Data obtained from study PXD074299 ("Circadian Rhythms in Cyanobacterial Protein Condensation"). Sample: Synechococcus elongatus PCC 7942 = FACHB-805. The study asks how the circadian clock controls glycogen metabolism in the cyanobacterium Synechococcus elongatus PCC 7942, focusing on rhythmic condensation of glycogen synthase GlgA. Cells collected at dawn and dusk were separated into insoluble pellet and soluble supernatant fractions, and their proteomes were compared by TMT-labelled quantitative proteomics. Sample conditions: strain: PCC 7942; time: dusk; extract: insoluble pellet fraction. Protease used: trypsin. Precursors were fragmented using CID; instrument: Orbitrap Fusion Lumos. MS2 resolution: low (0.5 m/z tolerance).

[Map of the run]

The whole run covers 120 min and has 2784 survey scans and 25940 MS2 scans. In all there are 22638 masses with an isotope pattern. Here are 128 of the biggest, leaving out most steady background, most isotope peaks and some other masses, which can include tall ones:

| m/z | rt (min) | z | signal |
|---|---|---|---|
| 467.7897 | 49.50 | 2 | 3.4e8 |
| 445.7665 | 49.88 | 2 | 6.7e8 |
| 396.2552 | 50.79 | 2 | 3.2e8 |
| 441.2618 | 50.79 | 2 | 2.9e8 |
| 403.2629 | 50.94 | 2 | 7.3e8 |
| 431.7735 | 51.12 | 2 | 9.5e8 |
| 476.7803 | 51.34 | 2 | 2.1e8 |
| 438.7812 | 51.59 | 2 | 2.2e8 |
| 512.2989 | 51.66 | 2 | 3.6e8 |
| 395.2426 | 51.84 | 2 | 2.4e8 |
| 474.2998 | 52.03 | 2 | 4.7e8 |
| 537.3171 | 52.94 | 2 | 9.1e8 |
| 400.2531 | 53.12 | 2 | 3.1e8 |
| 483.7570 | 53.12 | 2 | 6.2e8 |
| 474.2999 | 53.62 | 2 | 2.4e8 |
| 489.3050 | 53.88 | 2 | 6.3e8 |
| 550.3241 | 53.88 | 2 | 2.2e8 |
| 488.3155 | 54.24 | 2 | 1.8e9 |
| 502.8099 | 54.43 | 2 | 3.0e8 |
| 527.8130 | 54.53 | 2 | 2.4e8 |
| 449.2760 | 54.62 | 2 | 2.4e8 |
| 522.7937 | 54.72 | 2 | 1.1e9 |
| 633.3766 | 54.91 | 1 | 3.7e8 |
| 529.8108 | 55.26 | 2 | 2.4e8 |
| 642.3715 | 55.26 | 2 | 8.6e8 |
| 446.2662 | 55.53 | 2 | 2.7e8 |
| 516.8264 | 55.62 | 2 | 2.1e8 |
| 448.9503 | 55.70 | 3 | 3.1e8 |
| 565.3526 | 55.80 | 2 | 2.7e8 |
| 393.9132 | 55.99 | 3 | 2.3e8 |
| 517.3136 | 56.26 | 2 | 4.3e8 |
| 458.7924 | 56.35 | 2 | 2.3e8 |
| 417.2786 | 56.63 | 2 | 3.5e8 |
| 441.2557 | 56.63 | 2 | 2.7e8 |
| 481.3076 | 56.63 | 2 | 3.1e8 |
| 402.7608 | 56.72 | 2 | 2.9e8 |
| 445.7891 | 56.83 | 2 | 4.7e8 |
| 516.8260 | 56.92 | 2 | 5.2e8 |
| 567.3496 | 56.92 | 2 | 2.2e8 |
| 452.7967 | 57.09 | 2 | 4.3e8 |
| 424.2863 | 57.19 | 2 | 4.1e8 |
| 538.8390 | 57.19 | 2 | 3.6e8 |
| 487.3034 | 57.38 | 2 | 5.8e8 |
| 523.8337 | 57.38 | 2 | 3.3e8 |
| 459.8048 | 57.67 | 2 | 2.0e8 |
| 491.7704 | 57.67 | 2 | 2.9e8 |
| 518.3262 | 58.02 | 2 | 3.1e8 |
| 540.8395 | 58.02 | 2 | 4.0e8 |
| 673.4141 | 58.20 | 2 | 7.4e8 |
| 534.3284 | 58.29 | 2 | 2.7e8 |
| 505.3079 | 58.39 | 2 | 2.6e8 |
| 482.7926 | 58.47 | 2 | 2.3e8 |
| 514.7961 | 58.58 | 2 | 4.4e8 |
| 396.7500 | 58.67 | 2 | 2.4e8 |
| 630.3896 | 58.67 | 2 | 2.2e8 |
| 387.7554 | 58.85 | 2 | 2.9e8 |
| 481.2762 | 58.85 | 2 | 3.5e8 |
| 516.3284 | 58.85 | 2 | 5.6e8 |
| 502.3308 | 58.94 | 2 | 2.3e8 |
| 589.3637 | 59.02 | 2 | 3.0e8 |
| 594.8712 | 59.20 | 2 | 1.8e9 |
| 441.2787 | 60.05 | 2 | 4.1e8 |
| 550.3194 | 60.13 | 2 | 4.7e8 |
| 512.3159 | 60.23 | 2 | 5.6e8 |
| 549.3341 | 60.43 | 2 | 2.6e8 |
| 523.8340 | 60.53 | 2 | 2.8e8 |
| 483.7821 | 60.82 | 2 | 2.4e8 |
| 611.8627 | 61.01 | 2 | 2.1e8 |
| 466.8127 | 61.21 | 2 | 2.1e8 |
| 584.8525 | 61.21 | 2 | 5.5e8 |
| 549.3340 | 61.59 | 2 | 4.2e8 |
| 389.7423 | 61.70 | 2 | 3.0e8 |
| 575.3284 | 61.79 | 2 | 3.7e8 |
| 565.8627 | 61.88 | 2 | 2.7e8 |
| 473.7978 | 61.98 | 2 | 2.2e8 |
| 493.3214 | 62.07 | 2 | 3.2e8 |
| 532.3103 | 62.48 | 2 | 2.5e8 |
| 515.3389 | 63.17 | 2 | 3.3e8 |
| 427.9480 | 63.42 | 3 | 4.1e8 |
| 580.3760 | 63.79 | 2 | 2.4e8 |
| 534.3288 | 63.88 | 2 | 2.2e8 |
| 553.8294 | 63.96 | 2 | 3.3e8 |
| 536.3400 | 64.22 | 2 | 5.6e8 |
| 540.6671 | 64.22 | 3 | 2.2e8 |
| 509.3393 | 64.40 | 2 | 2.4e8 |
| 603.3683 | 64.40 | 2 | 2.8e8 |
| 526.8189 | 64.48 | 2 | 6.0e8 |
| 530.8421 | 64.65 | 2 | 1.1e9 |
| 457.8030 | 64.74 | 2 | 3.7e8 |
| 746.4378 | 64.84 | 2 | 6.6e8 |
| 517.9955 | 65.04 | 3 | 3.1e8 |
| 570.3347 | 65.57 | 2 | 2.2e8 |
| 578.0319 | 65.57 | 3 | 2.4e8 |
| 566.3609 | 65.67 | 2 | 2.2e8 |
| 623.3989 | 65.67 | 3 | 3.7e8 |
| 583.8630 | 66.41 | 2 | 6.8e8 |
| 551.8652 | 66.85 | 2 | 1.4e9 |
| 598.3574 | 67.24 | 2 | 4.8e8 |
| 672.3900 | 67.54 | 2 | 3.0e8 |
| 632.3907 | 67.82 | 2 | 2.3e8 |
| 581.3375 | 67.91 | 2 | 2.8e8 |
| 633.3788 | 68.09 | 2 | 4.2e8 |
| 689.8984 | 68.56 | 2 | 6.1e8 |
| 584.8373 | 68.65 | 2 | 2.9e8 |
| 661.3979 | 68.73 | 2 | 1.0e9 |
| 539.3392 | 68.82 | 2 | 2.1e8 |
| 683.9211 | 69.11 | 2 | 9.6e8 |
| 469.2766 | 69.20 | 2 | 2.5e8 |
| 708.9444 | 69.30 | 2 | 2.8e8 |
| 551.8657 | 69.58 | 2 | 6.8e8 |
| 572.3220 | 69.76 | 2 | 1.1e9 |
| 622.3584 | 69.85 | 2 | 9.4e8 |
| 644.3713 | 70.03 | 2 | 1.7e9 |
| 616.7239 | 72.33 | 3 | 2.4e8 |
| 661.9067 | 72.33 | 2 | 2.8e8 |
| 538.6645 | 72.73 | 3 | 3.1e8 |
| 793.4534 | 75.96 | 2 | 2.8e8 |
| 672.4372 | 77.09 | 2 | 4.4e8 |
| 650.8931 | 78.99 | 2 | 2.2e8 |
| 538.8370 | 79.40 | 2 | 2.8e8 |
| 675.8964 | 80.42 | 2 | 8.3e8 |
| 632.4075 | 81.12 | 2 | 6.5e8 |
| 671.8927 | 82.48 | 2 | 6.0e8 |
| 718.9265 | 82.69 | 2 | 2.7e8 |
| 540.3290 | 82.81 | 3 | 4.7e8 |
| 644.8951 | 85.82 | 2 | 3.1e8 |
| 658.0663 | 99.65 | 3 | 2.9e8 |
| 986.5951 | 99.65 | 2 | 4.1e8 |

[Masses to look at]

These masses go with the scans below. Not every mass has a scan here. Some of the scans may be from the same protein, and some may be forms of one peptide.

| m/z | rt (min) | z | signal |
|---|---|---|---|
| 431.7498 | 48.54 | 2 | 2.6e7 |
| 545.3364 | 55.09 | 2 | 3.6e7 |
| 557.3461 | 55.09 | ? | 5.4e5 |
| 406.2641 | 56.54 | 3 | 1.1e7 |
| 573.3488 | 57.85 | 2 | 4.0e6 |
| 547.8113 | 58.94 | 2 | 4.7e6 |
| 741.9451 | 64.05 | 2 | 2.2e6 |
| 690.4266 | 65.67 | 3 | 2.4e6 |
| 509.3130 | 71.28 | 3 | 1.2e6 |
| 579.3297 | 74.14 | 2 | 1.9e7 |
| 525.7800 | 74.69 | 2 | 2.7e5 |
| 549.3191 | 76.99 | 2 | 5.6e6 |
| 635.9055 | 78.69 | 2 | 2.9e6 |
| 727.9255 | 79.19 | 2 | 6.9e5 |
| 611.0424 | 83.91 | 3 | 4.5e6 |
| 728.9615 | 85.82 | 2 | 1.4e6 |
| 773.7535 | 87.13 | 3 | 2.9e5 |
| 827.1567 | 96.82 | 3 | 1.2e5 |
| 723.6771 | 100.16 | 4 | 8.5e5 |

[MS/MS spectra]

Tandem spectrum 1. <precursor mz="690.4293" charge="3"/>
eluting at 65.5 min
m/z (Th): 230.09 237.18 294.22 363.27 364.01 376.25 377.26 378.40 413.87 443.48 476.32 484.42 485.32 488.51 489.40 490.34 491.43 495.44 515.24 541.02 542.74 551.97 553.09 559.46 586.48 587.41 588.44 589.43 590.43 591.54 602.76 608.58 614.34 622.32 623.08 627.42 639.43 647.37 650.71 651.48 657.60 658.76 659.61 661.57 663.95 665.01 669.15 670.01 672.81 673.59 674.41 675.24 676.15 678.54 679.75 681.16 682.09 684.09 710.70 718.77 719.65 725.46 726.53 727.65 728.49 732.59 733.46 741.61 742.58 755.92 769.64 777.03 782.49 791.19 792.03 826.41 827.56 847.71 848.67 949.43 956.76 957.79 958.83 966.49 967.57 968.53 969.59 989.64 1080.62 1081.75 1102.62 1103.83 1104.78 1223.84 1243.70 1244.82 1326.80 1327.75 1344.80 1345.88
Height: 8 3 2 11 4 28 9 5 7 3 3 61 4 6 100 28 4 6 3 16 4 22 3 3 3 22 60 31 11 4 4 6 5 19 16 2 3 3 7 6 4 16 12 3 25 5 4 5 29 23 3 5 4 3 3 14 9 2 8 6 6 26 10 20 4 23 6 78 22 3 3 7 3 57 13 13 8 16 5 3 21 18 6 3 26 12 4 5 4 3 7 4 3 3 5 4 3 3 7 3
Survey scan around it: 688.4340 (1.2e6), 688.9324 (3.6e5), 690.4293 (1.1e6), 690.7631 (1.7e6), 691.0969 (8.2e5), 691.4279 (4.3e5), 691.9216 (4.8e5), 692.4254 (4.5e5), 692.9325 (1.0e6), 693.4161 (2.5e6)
Peak annotations: y1 +K[+229.1629] (376.25) | y2 +L (489.40) | y3 +V (588.44) | y4 +H (725.46) | y4++ (363.27) | y5 +T (826.41) | y6 +Y (989.64) | y7 +I (1102.62) | y7++ (551.97) | b1 +[+229.1629]-K[+229.1629] (587.41) | b5 (967.57) | b5++ (484.42) | b6 +I (1080.62) | b6++ (541.02) | b7 +Y (1243.70) | b7++ (622.32) | b8 +T (1344.80) | b8++ (672.81) | b9++ +H (741.61) | b10++ +V (791.19) | b11++ +L (847.71) | b8-H2O (1326.80) | b8-H2O++ (663.95) | b9-H2O++ (732.59) | a1 (559.46) | y1 isotope (377.26) | y2 isotope (490.34) | y3 isotope (589.43) | y4 isotope (726.53) | y5 isotope (827.56) | b5 isotope (968.53) | b6 isotope (1081.75) | b7 isotope (1244.82) | b8 isotope (1345.88)
Top hit: [+229.1629]-K[+229.1629]PAPDIYTHVLK[+229.1629] (99%)

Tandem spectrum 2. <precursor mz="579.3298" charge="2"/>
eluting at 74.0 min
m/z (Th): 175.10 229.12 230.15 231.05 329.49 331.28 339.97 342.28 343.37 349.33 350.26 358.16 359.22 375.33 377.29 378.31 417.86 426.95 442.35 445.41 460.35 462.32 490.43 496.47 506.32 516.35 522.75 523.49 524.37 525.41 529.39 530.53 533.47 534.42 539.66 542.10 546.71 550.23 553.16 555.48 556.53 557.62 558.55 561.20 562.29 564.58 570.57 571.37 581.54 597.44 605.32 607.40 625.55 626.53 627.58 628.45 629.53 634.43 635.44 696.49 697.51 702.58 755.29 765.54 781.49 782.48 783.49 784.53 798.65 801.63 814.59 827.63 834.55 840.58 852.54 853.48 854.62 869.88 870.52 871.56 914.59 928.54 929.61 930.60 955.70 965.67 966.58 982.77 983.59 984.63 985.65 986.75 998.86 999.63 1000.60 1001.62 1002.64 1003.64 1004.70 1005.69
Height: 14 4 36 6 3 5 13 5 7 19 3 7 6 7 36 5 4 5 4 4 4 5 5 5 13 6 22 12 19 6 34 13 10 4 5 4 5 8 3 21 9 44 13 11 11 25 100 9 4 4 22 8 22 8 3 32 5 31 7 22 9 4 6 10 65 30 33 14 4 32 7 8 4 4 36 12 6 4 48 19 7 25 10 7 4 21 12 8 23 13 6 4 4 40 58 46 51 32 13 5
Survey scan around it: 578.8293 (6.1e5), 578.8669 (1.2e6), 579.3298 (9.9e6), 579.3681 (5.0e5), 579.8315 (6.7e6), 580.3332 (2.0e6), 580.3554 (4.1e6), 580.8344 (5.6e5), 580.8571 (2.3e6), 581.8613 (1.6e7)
Peak annotations: y1 +R (175.10) | y3 +SL (375.33) | y4 +S (462.32) | y5 +A (533.47) | y6 +T (634.43) | y7 +F (781.49) | b1 +[+229.1629]-F (377.29) | b2 +F (524.37) | b3 +T (625.55) | b4 +A (696.49) | b5 +S (783.49) | b6 +S (870.52) | b7 +L (983.59) | y5-NH3 (516.35) | b2-H2O (506.32) | b3-H2O (607.40) | b5-H2O (765.54) | b6-H2O (852.54) | b7-H2O (965.67) | a1 (349.33) | a2 (496.47) | a3 (597.44) | parent-H2O++ (570.57) | b1 isotope (378.31) | b2 isotope (525.41) | y5 isotope (534.42) | b3 isotope (626.53) | y6 isotope (635.44) | b4 isotope (697.51) | y7 isotope (782.48) | b5 isotope (784.53) | b6-H2O isotope (853.48) | b6 isotope (871.56) | b7-H2O isotope (966.58) | b7 isotope (984.63)
Top hit: [+229.1629]-FFTASSLR (99%)

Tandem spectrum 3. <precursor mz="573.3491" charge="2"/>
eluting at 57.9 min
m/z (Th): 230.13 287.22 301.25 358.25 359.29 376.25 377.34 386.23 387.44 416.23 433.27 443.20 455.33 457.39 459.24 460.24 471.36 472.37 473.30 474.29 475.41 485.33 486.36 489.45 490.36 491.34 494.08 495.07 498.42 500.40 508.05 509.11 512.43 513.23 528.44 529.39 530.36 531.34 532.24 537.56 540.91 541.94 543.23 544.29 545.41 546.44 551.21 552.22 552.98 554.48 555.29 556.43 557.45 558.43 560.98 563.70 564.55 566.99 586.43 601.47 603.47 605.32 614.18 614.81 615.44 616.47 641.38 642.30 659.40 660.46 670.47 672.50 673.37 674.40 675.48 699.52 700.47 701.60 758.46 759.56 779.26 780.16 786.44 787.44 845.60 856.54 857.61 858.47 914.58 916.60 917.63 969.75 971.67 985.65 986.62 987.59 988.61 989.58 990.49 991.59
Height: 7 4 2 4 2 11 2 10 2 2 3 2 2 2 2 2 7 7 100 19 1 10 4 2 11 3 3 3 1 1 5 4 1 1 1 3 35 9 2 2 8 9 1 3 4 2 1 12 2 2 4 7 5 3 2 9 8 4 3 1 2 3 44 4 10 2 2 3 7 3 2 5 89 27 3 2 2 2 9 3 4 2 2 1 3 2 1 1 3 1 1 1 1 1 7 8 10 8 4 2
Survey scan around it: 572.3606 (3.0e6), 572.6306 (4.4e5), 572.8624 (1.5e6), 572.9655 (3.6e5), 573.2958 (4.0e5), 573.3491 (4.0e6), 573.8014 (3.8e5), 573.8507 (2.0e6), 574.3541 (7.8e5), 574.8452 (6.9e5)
Peak annotations: y1 +K[+229.1629] (376.25) | y2 +P (473.30) | y6 (845.60) | b1 +[+229.1629]-A (301.25) | b3 +GL (471.36) | b5 +SD (673.37) | y2-H2O (455.33) | a4 (530.36) | y1 isotope (377.34) | y2 isotope (474.29) | b5 isotope (674.40)
Top hit: [+229.1629]-AGLSDPK[+229.1629] (90%)

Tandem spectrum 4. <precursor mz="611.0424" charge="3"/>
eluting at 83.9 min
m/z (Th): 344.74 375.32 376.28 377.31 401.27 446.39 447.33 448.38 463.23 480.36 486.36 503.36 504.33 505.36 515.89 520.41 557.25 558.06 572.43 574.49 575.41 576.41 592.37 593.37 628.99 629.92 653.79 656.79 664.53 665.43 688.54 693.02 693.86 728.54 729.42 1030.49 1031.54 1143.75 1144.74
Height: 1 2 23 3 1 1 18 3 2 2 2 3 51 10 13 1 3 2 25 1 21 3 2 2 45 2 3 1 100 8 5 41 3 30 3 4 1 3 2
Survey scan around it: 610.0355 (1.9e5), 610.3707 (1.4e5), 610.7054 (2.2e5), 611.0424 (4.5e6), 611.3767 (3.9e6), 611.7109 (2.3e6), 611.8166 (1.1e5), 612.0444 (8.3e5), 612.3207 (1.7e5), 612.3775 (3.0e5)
Peak annotations: y1 +K[+229.1629] (376.28) | y2 +A (447.33) | y3 +G (504.33) | y4 +A (575.41) | b8 (1030.49) | b8++ (515.89) | b9 +L (1143.75) | b9++ (572.43) | b10++ +I (628.99) | b11++ +A (664.53) | b12++ +G (693.02) | b13++ +A (728.54) | y1 isotope (377.31) | y2 isotope (448.38) | y3 isotope (505.36) | y4 isotope (576.41) | b8 isotope (1031.54) | b9 isotope (1144.74)
Top hit: [+229.1629]-LIALDM[+15.9949]GALIAGAK[+229.1629] (90%)

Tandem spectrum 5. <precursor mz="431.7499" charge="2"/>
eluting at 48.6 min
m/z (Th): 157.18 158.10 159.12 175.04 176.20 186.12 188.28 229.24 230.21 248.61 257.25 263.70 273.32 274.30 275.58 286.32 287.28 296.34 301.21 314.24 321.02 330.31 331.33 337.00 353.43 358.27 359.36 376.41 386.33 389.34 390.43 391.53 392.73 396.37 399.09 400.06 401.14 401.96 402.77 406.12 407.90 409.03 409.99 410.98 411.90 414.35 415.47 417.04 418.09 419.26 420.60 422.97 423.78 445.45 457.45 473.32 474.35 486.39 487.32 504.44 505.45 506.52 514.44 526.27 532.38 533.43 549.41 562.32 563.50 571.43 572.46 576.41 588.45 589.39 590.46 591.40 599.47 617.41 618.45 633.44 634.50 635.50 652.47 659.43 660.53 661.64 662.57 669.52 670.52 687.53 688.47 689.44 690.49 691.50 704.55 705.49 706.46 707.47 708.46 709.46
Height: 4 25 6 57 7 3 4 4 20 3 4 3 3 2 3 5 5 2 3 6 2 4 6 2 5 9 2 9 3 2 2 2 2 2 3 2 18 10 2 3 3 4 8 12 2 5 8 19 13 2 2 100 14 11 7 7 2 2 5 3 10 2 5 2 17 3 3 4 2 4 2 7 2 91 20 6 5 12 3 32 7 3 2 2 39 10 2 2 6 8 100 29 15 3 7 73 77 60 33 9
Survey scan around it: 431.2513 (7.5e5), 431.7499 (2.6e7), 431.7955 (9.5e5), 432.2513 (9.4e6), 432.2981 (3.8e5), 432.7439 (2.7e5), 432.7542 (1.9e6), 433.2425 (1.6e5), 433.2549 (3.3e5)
Peak annotations: y1 +R (175.04) | y3 +GV (331.33) | y5 +SS (505.45) | y6 +A (576.41) | b2 +[+229.1629]-GA (358.27) | b3 +S (445.45) | b4 +S (532.38) | b5 +G (589.39) | b6 +V (688.47) | y1-NH3 (158.10) | y5-H2O (487.32) | b4-H2O (514.44) | b5-H2O (571.43) | b6-H2O (670.52) | a2 (330.31) | parent-H2O++ (422.97) | b2 isotope (359.36) | y5 isotope (506.52) | b4 isotope (533.43) | b5-H2O isotope (572.46) | b5 isotope (590.46) | b6 isotope (689.44)
Top hit: [+229.1629]-GASSGVR (99%)

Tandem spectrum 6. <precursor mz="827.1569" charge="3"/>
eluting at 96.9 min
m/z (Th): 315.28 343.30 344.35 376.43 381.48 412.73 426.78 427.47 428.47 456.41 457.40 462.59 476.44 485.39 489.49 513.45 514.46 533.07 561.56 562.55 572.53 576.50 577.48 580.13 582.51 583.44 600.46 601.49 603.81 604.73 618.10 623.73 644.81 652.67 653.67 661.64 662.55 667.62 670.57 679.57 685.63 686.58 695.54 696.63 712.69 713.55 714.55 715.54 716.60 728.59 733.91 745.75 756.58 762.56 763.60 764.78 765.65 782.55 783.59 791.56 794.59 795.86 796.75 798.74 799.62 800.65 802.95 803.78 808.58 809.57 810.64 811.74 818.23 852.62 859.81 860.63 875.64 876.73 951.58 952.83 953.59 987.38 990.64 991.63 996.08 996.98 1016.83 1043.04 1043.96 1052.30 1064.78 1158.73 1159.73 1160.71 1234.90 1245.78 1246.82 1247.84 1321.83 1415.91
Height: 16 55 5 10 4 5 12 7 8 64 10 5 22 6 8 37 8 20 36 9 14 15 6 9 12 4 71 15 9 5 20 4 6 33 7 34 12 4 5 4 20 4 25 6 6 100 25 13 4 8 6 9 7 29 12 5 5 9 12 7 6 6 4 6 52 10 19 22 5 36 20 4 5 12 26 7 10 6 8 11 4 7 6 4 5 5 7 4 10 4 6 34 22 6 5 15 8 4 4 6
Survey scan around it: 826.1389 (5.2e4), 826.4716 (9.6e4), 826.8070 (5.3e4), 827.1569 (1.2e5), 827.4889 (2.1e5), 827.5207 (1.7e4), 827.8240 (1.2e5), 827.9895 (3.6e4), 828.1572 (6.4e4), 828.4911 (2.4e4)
Peak annotations: y1 +K[+229.1629] (376.43) | y2 +I (489.49) | y3 +S (576.50) | y4 +W (762.56) | y5 +I (875.64) | y6 +D (990.64) | y8 +PA (1158.73) | y8++ (580.13) | y9 +S (1245.78) | y11 +GL (1415.91) | b5 (852.62) | b5++ (426.78) | b6 +V (951.58) | b6++ (476.44) | b7 +L (1064.78) | b7++ (533.07) | b8++ +G (561.56) | b9 +L (1234.90) | b9++ (618.10) | b10 +S (1321.83) | b10++ (661.64) | b12++ +PA (745.75) | b13++ +D (802.95) | b14++ +I (859.81) | b15++ +W (952.83) | b16++ +S (996.08) | b10-H2O++ (652.67) | y3 isotope (577.48) | y4 isotope (763.60) | y5 isotope (876.73) | y6 isotope (991.63) | y8 isotope (1159.73) | y9 isotope (1246.82)
Top hit: [+229.1629]-VILC[+57.0215]HVLGLSPADIWSIK[+229.1629] (99%)

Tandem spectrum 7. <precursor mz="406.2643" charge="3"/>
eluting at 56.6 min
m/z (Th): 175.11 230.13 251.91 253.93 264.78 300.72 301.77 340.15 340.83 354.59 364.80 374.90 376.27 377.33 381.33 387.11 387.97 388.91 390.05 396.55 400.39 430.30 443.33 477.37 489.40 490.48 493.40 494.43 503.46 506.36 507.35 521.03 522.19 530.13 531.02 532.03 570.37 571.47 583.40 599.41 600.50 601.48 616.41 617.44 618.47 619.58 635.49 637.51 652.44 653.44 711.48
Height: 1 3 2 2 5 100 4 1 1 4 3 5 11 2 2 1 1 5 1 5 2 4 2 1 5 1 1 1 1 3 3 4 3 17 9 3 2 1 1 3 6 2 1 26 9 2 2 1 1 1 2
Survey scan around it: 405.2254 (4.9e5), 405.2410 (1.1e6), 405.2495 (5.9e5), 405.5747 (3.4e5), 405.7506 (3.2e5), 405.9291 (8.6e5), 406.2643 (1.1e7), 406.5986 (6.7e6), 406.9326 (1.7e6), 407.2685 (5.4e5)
Peak annotations: b3 +[+229.1629]-RTI (600.50) | b3++ (300.72) | b4++ +Q (364.80) | b3 isotope (601.48)
Top hit: [+229.1629]-RTIQILSR via the M+1 peak (75%)

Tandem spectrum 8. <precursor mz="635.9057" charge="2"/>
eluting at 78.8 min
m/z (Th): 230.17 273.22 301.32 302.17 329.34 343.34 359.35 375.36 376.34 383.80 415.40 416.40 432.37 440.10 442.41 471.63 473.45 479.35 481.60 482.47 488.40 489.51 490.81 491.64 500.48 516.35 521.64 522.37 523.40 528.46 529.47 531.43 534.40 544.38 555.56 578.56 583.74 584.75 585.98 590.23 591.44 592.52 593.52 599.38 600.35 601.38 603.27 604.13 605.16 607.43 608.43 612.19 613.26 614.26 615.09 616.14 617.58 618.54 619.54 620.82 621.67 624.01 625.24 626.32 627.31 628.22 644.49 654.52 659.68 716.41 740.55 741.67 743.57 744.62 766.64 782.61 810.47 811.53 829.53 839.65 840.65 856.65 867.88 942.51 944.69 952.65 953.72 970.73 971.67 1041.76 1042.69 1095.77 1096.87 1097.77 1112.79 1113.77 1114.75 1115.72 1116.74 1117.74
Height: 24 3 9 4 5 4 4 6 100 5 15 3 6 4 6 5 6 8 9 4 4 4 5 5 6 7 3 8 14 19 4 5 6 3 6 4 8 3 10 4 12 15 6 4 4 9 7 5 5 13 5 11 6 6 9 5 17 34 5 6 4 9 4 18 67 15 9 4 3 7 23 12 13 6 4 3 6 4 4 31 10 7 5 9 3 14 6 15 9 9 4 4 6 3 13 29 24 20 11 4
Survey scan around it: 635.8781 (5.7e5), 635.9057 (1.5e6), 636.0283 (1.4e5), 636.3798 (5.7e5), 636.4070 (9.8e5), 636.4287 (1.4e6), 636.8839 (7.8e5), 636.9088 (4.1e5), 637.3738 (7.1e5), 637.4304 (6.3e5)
Peak annotations: y4 (432.37) | y5 +V (531.43) | y6 +L (644.49) | y7 +V (743.57) | y8 +L (856.65) | y9 +N (970.73) | b1 +[+229.1629]-A (301.32) | b2 +N (415.40) | b3 +L (528.46) | b5 +VL (740.55) | b6 +V (839.65) | b9 +LGS (1096.87) | a1 (273.22) | a3 (500.48) | b7 or y9-H2O (952.65) | parent-H2O++ (627.31) | b2 isotope (416.40) | b3 isotope (529.47) | b5 isotope (741.67) | y7 isotope (744.62) | b6 isotope (840.65) | y9 isotope (971.67) | b9 isotope (1097.77)
Top hit: [+229.1629]-ANLVLVLGSR (99%)

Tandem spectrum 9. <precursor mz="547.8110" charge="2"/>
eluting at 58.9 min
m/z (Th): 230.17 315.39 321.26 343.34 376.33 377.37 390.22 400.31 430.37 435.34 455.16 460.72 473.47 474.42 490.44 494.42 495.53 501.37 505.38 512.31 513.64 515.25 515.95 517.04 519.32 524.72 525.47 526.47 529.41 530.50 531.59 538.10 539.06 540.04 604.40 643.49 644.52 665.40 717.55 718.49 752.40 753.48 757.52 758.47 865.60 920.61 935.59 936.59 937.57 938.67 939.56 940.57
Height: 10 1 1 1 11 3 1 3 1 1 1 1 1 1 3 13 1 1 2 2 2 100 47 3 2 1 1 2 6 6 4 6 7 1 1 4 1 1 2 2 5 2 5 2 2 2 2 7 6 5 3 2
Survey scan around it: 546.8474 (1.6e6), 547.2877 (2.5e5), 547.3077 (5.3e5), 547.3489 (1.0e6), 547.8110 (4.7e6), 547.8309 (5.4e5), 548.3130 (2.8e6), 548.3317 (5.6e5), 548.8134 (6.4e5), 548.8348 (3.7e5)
Peak annotations: y6 (752.40) | b4 (643.49) | b5 +N (757.52) | b6 +Y (920.61) | parent-H2O++ (539.06) | b4 isotope (644.52) | y6 isotope (753.48) | b5 isotope (758.47)
Top hit: [+229.1629]-LSNVNYR (95%)

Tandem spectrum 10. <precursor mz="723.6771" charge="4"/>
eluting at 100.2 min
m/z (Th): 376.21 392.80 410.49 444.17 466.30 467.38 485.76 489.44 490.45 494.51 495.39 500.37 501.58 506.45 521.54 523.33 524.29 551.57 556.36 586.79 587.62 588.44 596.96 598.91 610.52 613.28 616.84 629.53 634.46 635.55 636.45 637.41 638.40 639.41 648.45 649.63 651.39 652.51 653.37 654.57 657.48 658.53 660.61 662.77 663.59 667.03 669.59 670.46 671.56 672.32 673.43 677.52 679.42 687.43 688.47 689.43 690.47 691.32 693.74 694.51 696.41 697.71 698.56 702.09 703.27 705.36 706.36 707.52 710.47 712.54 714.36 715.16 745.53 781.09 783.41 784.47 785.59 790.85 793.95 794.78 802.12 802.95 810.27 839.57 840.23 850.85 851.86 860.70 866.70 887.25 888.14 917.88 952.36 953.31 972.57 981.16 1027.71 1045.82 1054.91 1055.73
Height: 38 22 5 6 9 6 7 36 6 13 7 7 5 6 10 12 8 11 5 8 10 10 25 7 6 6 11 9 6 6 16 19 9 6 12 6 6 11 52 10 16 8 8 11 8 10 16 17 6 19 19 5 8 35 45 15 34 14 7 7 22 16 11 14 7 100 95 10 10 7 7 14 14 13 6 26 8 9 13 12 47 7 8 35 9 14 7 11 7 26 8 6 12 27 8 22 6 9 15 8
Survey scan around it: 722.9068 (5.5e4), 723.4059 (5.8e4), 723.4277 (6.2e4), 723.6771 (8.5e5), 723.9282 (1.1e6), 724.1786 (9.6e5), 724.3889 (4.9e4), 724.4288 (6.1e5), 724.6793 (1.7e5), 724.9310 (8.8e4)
Peak annotations: y1 +K[+229.1629] (376.21) | y2 +L (489.44) | y3 +V (588.44) | y4 +V (687.43) | y5 +P (784.47) | y9++ (586.79) | y13++ (802.12) | b15++ (860.70) | b18++ +ALG (981.16) | y4-NH3 (670.46) | y2 isotope (490.45) | y4-NH3 isotope (671.56) | y5 isotope (785.59)
Top hit: [+229.1629]-FLAIAAATATESELTALGFPVVLK[+229.1629] (99%)

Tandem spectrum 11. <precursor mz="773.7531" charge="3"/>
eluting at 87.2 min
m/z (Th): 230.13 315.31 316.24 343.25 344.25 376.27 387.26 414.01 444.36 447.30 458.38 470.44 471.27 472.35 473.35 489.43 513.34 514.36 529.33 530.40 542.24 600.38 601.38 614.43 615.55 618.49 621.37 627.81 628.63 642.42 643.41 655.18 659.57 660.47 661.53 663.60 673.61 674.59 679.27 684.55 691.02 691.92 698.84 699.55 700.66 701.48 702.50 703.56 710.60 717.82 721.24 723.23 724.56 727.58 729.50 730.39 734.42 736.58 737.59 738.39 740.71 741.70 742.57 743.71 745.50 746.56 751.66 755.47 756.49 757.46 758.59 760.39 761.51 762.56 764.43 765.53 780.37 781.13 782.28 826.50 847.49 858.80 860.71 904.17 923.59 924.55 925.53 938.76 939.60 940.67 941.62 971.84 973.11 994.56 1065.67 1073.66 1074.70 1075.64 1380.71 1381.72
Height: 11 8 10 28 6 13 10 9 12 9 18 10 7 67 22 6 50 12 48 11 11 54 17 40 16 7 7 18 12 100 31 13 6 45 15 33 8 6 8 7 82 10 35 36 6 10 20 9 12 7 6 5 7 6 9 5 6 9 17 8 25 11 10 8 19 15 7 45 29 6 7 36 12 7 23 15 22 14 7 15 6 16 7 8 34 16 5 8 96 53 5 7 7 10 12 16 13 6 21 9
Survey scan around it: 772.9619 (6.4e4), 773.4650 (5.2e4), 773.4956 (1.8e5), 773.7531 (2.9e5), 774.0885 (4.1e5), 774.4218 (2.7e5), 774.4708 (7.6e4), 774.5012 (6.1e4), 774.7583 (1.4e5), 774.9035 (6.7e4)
Peak annotations: y4 (513.34) | y5 +S (600.38) | y6 +C[+57.0215] (760.39) | y7 +Y (923.59) | y8 +A (994.56) | y9 +A (1065.67) | y11++ +FA (642.42) | y12 +P (1380.71) | y12++ (691.02) | b4 (542.24) | b7 +LNG (826.50) | b8 +I (939.60) | b11++ +PFA (627.81) | b12++ +A (663.60) | b13++ +A (698.84) | b14++ +Y (780.37) | b15++ +C[+57.0215] (860.71) | b16++ +S (904.17) | y4 isotope (514.36) | y5 isotope (601.38) | y6 isotope (761.51) | y7 isotope (924.55) | b8 isotope (940.67) | y12 isotope (1381.72)
Top hit: [+229.1629]-VAAALNGIPFAAAYC[+57.0215]SPLQR (99%)

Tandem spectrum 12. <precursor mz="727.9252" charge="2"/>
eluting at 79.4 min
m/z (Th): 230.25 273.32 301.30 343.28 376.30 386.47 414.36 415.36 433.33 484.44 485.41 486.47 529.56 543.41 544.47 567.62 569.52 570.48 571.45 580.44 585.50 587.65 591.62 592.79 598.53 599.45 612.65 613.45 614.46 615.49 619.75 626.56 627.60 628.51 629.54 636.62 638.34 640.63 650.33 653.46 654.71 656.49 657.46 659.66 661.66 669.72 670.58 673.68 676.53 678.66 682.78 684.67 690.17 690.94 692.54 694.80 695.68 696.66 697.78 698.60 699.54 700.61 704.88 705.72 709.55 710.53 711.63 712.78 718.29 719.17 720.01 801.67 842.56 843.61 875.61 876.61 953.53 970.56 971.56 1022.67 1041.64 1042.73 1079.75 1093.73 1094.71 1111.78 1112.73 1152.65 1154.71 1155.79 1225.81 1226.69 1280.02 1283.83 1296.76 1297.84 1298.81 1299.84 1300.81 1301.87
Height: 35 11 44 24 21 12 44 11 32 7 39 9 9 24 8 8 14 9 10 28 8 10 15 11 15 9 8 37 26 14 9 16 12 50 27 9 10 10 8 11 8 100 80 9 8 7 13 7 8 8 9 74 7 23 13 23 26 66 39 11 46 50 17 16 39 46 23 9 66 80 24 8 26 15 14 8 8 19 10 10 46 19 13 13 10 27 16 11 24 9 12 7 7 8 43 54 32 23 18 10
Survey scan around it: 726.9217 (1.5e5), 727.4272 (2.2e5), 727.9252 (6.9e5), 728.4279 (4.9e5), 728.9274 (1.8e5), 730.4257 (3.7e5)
Peak annotations: y1 +K[+229.1629] (376.30) | y2 +G (433.33) | y3 +F (580.44) | y5 +DF (842.56) | y6 +Q (970.56) | y7 +A (1041.64) | y8 +I (1154.71) | b1 +[+229.1629]-A (301.30) | b2 +I (414.36) | b3 +A (485.41) | b4 +Q (613.45) | b6 +DF (875.61) | b7 +F (1022.67) | b8 +G (1079.75) | y6-NH3 (953.53) | a1 (273.32) | a4 (585.50) | parent-H2O++ (719.17) | b3 isotope (486.47) | y5 isotope (843.61) | b6 isotope (876.61) | y6 isotope (971.56) | y7 isotope (1042.73) | y8 isotope (1155.79)
Top hit: [+229.1629]-AIAQDFFGK[+229.1629] (99%)

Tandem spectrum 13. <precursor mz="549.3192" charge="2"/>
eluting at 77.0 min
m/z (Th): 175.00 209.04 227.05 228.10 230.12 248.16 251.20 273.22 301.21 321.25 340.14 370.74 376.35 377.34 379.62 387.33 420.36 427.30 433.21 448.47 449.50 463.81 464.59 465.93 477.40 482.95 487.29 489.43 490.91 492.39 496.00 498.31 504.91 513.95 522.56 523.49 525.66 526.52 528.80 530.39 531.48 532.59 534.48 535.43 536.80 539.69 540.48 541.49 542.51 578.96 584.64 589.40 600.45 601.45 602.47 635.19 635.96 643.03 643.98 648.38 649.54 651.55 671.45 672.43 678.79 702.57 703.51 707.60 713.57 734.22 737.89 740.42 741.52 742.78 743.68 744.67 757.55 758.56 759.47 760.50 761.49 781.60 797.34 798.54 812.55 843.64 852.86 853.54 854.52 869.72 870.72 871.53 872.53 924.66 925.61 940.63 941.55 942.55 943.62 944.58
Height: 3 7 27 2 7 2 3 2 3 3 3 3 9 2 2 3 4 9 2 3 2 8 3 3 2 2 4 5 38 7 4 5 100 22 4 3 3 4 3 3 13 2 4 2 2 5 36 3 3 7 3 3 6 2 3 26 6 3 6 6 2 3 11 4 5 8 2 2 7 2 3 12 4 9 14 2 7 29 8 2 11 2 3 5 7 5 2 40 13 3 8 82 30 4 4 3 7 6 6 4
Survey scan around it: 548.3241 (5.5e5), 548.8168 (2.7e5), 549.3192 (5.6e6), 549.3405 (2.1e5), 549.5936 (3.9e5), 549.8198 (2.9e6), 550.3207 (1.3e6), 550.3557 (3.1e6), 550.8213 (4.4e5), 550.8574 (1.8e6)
Peak annotations: y2 +HA (227.05) | y3 +L (340.14) | y4 +S (427.30) | y5 +A (498.31) | b1 +[+229.1629]-A (301.21) | b2 +W (487.29) | b3 +I (600.45) | b4 +A (671.45) | b5 +S (758.56) | b6 +L (871.53) | b7++ +H (504.91) | b5-H2O (740.42) | b6-H2O (853.54) | a1 (273.22) | parent-H2O++ (540.48) | b3 isotope (601.45) | b4 isotope (672.43) | b5-H2O isotope (741.52) | b5 isotope (759.47) | b6-H2O isotope (854.52) | b6 isotope (872.53)
Top hit: [+229.1629]-AWIASLHA (99%)

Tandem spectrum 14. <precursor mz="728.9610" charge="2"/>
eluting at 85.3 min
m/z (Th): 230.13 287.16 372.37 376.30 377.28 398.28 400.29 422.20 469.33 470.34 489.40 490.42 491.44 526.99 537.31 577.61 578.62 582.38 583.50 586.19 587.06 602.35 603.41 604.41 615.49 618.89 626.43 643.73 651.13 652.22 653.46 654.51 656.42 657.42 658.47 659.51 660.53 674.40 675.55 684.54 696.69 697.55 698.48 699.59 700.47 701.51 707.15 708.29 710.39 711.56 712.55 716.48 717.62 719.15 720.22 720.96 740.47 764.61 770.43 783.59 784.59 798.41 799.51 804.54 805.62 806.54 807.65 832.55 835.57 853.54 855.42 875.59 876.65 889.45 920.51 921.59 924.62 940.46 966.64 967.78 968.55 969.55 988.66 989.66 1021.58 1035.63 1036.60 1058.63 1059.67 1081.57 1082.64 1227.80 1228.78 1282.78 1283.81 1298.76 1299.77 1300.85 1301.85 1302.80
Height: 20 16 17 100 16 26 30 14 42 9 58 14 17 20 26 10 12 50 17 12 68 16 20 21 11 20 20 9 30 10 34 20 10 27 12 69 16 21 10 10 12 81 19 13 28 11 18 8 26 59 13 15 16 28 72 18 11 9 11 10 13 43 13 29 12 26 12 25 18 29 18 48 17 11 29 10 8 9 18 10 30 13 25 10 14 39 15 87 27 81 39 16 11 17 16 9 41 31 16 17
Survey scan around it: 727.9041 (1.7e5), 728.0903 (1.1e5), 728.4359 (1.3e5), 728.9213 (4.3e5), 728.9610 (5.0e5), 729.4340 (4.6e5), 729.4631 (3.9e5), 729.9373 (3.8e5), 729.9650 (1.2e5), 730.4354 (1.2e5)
Peak annotations: y1 +K[+229.1629] (376.30) | y2 +D (491.44) | y3 +L (604.41) | y4 +L (717.62) | y5 +S (804.54) | y6 +A (875.59) | y7 +I (988.66) | y8 +A (1059.67) | b2 +[+229.1629]-PA (398.28) | b3 +A (469.33) | b4 +I (582.38) | b5 +A (653.46) | b6 +S (740.47) | b7 +L (853.54) | b8 +L (966.64) | b9 +D (1081.57) | y4-NH3 (700.47) | b7-H2O (835.57) | parent-H2O++ (720.22) | y1 isotope (377.28) | b3 isotope (470.34) | b4 isotope (583.50) | y4-NH3 isotope (701.51) | y5 isotope (805.62) | y6 isotope (876.65) | b8 isotope (967.78) | y7 isotope (989.66) | b9 isotope (1082.64)
Top hit: [+229.1629]-PAAIASLLDK[+229.1629] (99%)

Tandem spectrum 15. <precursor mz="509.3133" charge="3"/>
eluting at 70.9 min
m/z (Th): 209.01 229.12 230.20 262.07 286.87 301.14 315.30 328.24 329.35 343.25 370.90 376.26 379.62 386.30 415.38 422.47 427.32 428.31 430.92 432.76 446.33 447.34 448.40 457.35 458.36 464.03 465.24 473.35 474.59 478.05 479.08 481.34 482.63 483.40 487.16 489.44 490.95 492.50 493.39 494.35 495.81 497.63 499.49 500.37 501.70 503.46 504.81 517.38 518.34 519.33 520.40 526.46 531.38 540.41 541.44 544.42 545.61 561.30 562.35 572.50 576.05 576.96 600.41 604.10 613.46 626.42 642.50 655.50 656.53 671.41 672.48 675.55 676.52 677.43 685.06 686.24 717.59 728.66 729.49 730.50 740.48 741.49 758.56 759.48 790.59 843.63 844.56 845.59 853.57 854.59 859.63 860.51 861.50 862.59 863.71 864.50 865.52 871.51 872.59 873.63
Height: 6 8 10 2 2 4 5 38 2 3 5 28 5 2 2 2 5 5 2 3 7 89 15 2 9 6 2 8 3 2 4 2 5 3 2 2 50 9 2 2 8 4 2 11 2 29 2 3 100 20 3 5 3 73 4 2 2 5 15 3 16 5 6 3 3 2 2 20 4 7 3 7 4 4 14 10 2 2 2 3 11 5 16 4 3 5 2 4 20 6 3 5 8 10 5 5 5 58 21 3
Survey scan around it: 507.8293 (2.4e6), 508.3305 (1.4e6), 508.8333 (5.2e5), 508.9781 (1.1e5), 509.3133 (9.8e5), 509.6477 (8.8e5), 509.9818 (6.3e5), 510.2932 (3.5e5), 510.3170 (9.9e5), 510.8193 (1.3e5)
Compared with scan 13, the neutral mass is about 428.29 Da heavier. Recurring here: scan 13's b1, b3, b4, b5 and b6. Shifted by that mass: scan 13's y2 to 655.50 (y4 here).
Peak annotations: y1 +K[+229.1629] (376.26) | y2 +A (447.34) | y3 +A (518.34) | y4 +H (655.50) | y4++ (328.24) | b1 +[+229.1629]-A (301.14) | b3 +WI (600.41) | b4 +A (671.41) | b5 +S (758.56) | b6 +L (871.51) | b8++ +HA (540.41) | b9++ +A (576.05) | y3-H2O (500.37) | b5-H2O (740.48) | b6-H2O (853.57) | parent-H2O+++ (503.46) | y2 isotope (448.40) | y3 isotope (519.33) | y4 isotope (656.53) | b4 isotope (672.48) | b5-H2O isotope (741.49) | b5 isotope (759.48) | b6-H2O isotope (854.59) | b6 isotope (872.59)
Top hit: [+229.1629]-AWIASLHAAK[+229.1629] (99%)

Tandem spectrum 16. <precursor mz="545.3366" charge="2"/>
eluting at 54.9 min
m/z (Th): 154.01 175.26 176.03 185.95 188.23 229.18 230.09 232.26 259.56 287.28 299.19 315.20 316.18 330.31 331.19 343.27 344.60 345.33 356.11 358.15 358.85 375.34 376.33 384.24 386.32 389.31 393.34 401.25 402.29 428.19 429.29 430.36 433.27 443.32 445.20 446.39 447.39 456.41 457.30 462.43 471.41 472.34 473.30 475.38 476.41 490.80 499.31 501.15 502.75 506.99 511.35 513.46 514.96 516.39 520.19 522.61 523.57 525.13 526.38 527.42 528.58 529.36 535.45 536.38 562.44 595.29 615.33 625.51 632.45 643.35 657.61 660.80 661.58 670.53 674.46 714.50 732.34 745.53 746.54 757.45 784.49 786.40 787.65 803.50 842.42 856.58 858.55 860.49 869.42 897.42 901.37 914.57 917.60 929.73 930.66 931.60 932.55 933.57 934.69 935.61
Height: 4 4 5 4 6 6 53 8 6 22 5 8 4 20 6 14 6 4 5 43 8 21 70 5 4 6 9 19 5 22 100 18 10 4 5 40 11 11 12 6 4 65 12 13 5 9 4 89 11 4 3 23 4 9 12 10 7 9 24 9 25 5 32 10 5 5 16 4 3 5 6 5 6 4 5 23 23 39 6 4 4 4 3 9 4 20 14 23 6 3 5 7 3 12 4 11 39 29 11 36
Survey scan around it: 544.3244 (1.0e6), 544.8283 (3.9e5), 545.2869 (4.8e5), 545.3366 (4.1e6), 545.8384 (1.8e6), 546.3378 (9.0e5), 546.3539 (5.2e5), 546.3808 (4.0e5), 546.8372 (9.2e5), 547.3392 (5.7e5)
Peak annotations: y1 +K[+229.1629] (376.33) | y2 +V (475.38) | y4 +DA (661.58) | y5 +A (732.34) | y6 +A (803.50) | b1 +[+229.1629]-G (287.28) | b2 +A (358.15) | b3 +A (429.29) | b5 +DA (615.33) | b6 +V (714.50) | y2-H2O (457.30) | y4-H2O (643.35) | b4-H2O (526.38) | a2 (330.31) | a3 (401.25) | b3 isotope (430.36) | y2 isotope (476.41) | b4-H2O isotope (527.42)
Top hit: [+229.1629]-GAADAVK[+229.1629] (95%)

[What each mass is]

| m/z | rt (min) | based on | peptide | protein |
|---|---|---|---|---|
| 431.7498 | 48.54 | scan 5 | [+229.1629]-GASSGVR | Phosphoglycerate mutase (Q31R02) |
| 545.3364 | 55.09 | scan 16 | [+229.1629]-GAADAVK[+229.1629] | Phosphoglycerate mutase (Q31R02) |
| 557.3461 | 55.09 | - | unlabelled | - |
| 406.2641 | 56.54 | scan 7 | [+229.1629]-RTIQILSR via the M+1 peak (uncertain) | clpB1, if the peptide is right |
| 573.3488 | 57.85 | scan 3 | [+229.1629]-AGLSDPK[+229.1629] | clpB1 |
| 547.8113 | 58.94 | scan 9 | [+229.1629]-LSNVNYR | Tfp pilus assembly protein PilN-like (Q31KD7) |
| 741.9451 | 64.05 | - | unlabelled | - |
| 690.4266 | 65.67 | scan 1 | [+229.1629]-K[+229.1629]PAPDIYTHVLK[+229.1629] | HAD-superfamily hydrolase subfamily IA, variant 3 (Q31M04) |
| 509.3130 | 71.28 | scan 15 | [+229.1629]-AWIASLHAAK[+229.1629] | HAD-superfamily hydrolase subfamily IA, variant 3 (Q31M04) |
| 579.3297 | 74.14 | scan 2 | [+229.1629]-FFTASSLR | Tfp pilus assembly protein PilN-like (Q31KD7) |
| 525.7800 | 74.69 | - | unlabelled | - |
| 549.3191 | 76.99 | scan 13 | [+229.1629]-AWIASLHA | HAD-superfamily hydrolase subfamily IA, variant 3 (Q31M04) |
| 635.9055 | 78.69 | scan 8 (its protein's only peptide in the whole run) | [+229.1629]-ANLVLVLGSR | sucrose-phosphate synthase (Q31Q29) (rests on one peptide) |
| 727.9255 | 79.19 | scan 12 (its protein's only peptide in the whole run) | [+229.1629]-AIAQDFFGK[+229.1629] | Glycosyl transferase (Q31KV2) (rests on one peptide) |
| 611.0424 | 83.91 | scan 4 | [+229.1629]-LIALDM[+15.9949]GALIAGAK[+229.1629] | clpB1 |
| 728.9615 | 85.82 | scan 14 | [+229.1629]-PAAIASLLDK[+229.1629] | purK |
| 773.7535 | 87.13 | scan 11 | [+229.1629]-VAAALNGIPFAAAYC[+57.0215]SPLQR | Phosphoglycerate mutase (Q31R02) |
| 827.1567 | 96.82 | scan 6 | [+229.1629]-VILC[+57.0215]HVLGLSPADIWSIK[+229.1629] | Phosphoglycerate mutase (Q31R02) |
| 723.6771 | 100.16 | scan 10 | [+229.1629]-FLAIAAATATESELTALGFPVVLK[+229.1629] | purK |

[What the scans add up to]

- Scans 1, 13 and 15: 3 peptides of HAD-superfamily hydrolase subfamily IA, variant 3 (Synpcc7942_1885, Q31M04). These scans cover residues 77-86 and 159-170 of its 255 residues.
- Scans 2 and 9: 2 peptides of Tfp pilus assembly protein PilN-like (Synpcc7942_2452, Q31KD7). These scans cover residues 164-171 and 192-198 of its 238 residues.
- Scans 3 and 4: 2 peptides of Chaperone protein ClpB 1 (clpB1, P53533). These scans cover residues 239-252 and 595-601 of its 874 residues. Scan 7 may belong here too.
- Scans 5, 6, 11 and 16: 4 peptides of Phosphoglycerate mutase (Synpcc7942_0485, Q31R02). These scans cover residues 34-60, 224-230 and 385-402 of its 445 residues.
- Scans 10 and 14: 2 peptides of N5-carboxyaminoimidazole ribonucleotide synthase (purK, Q54975). These scans cover residues 100-109 and 126-149 of its 395 residues.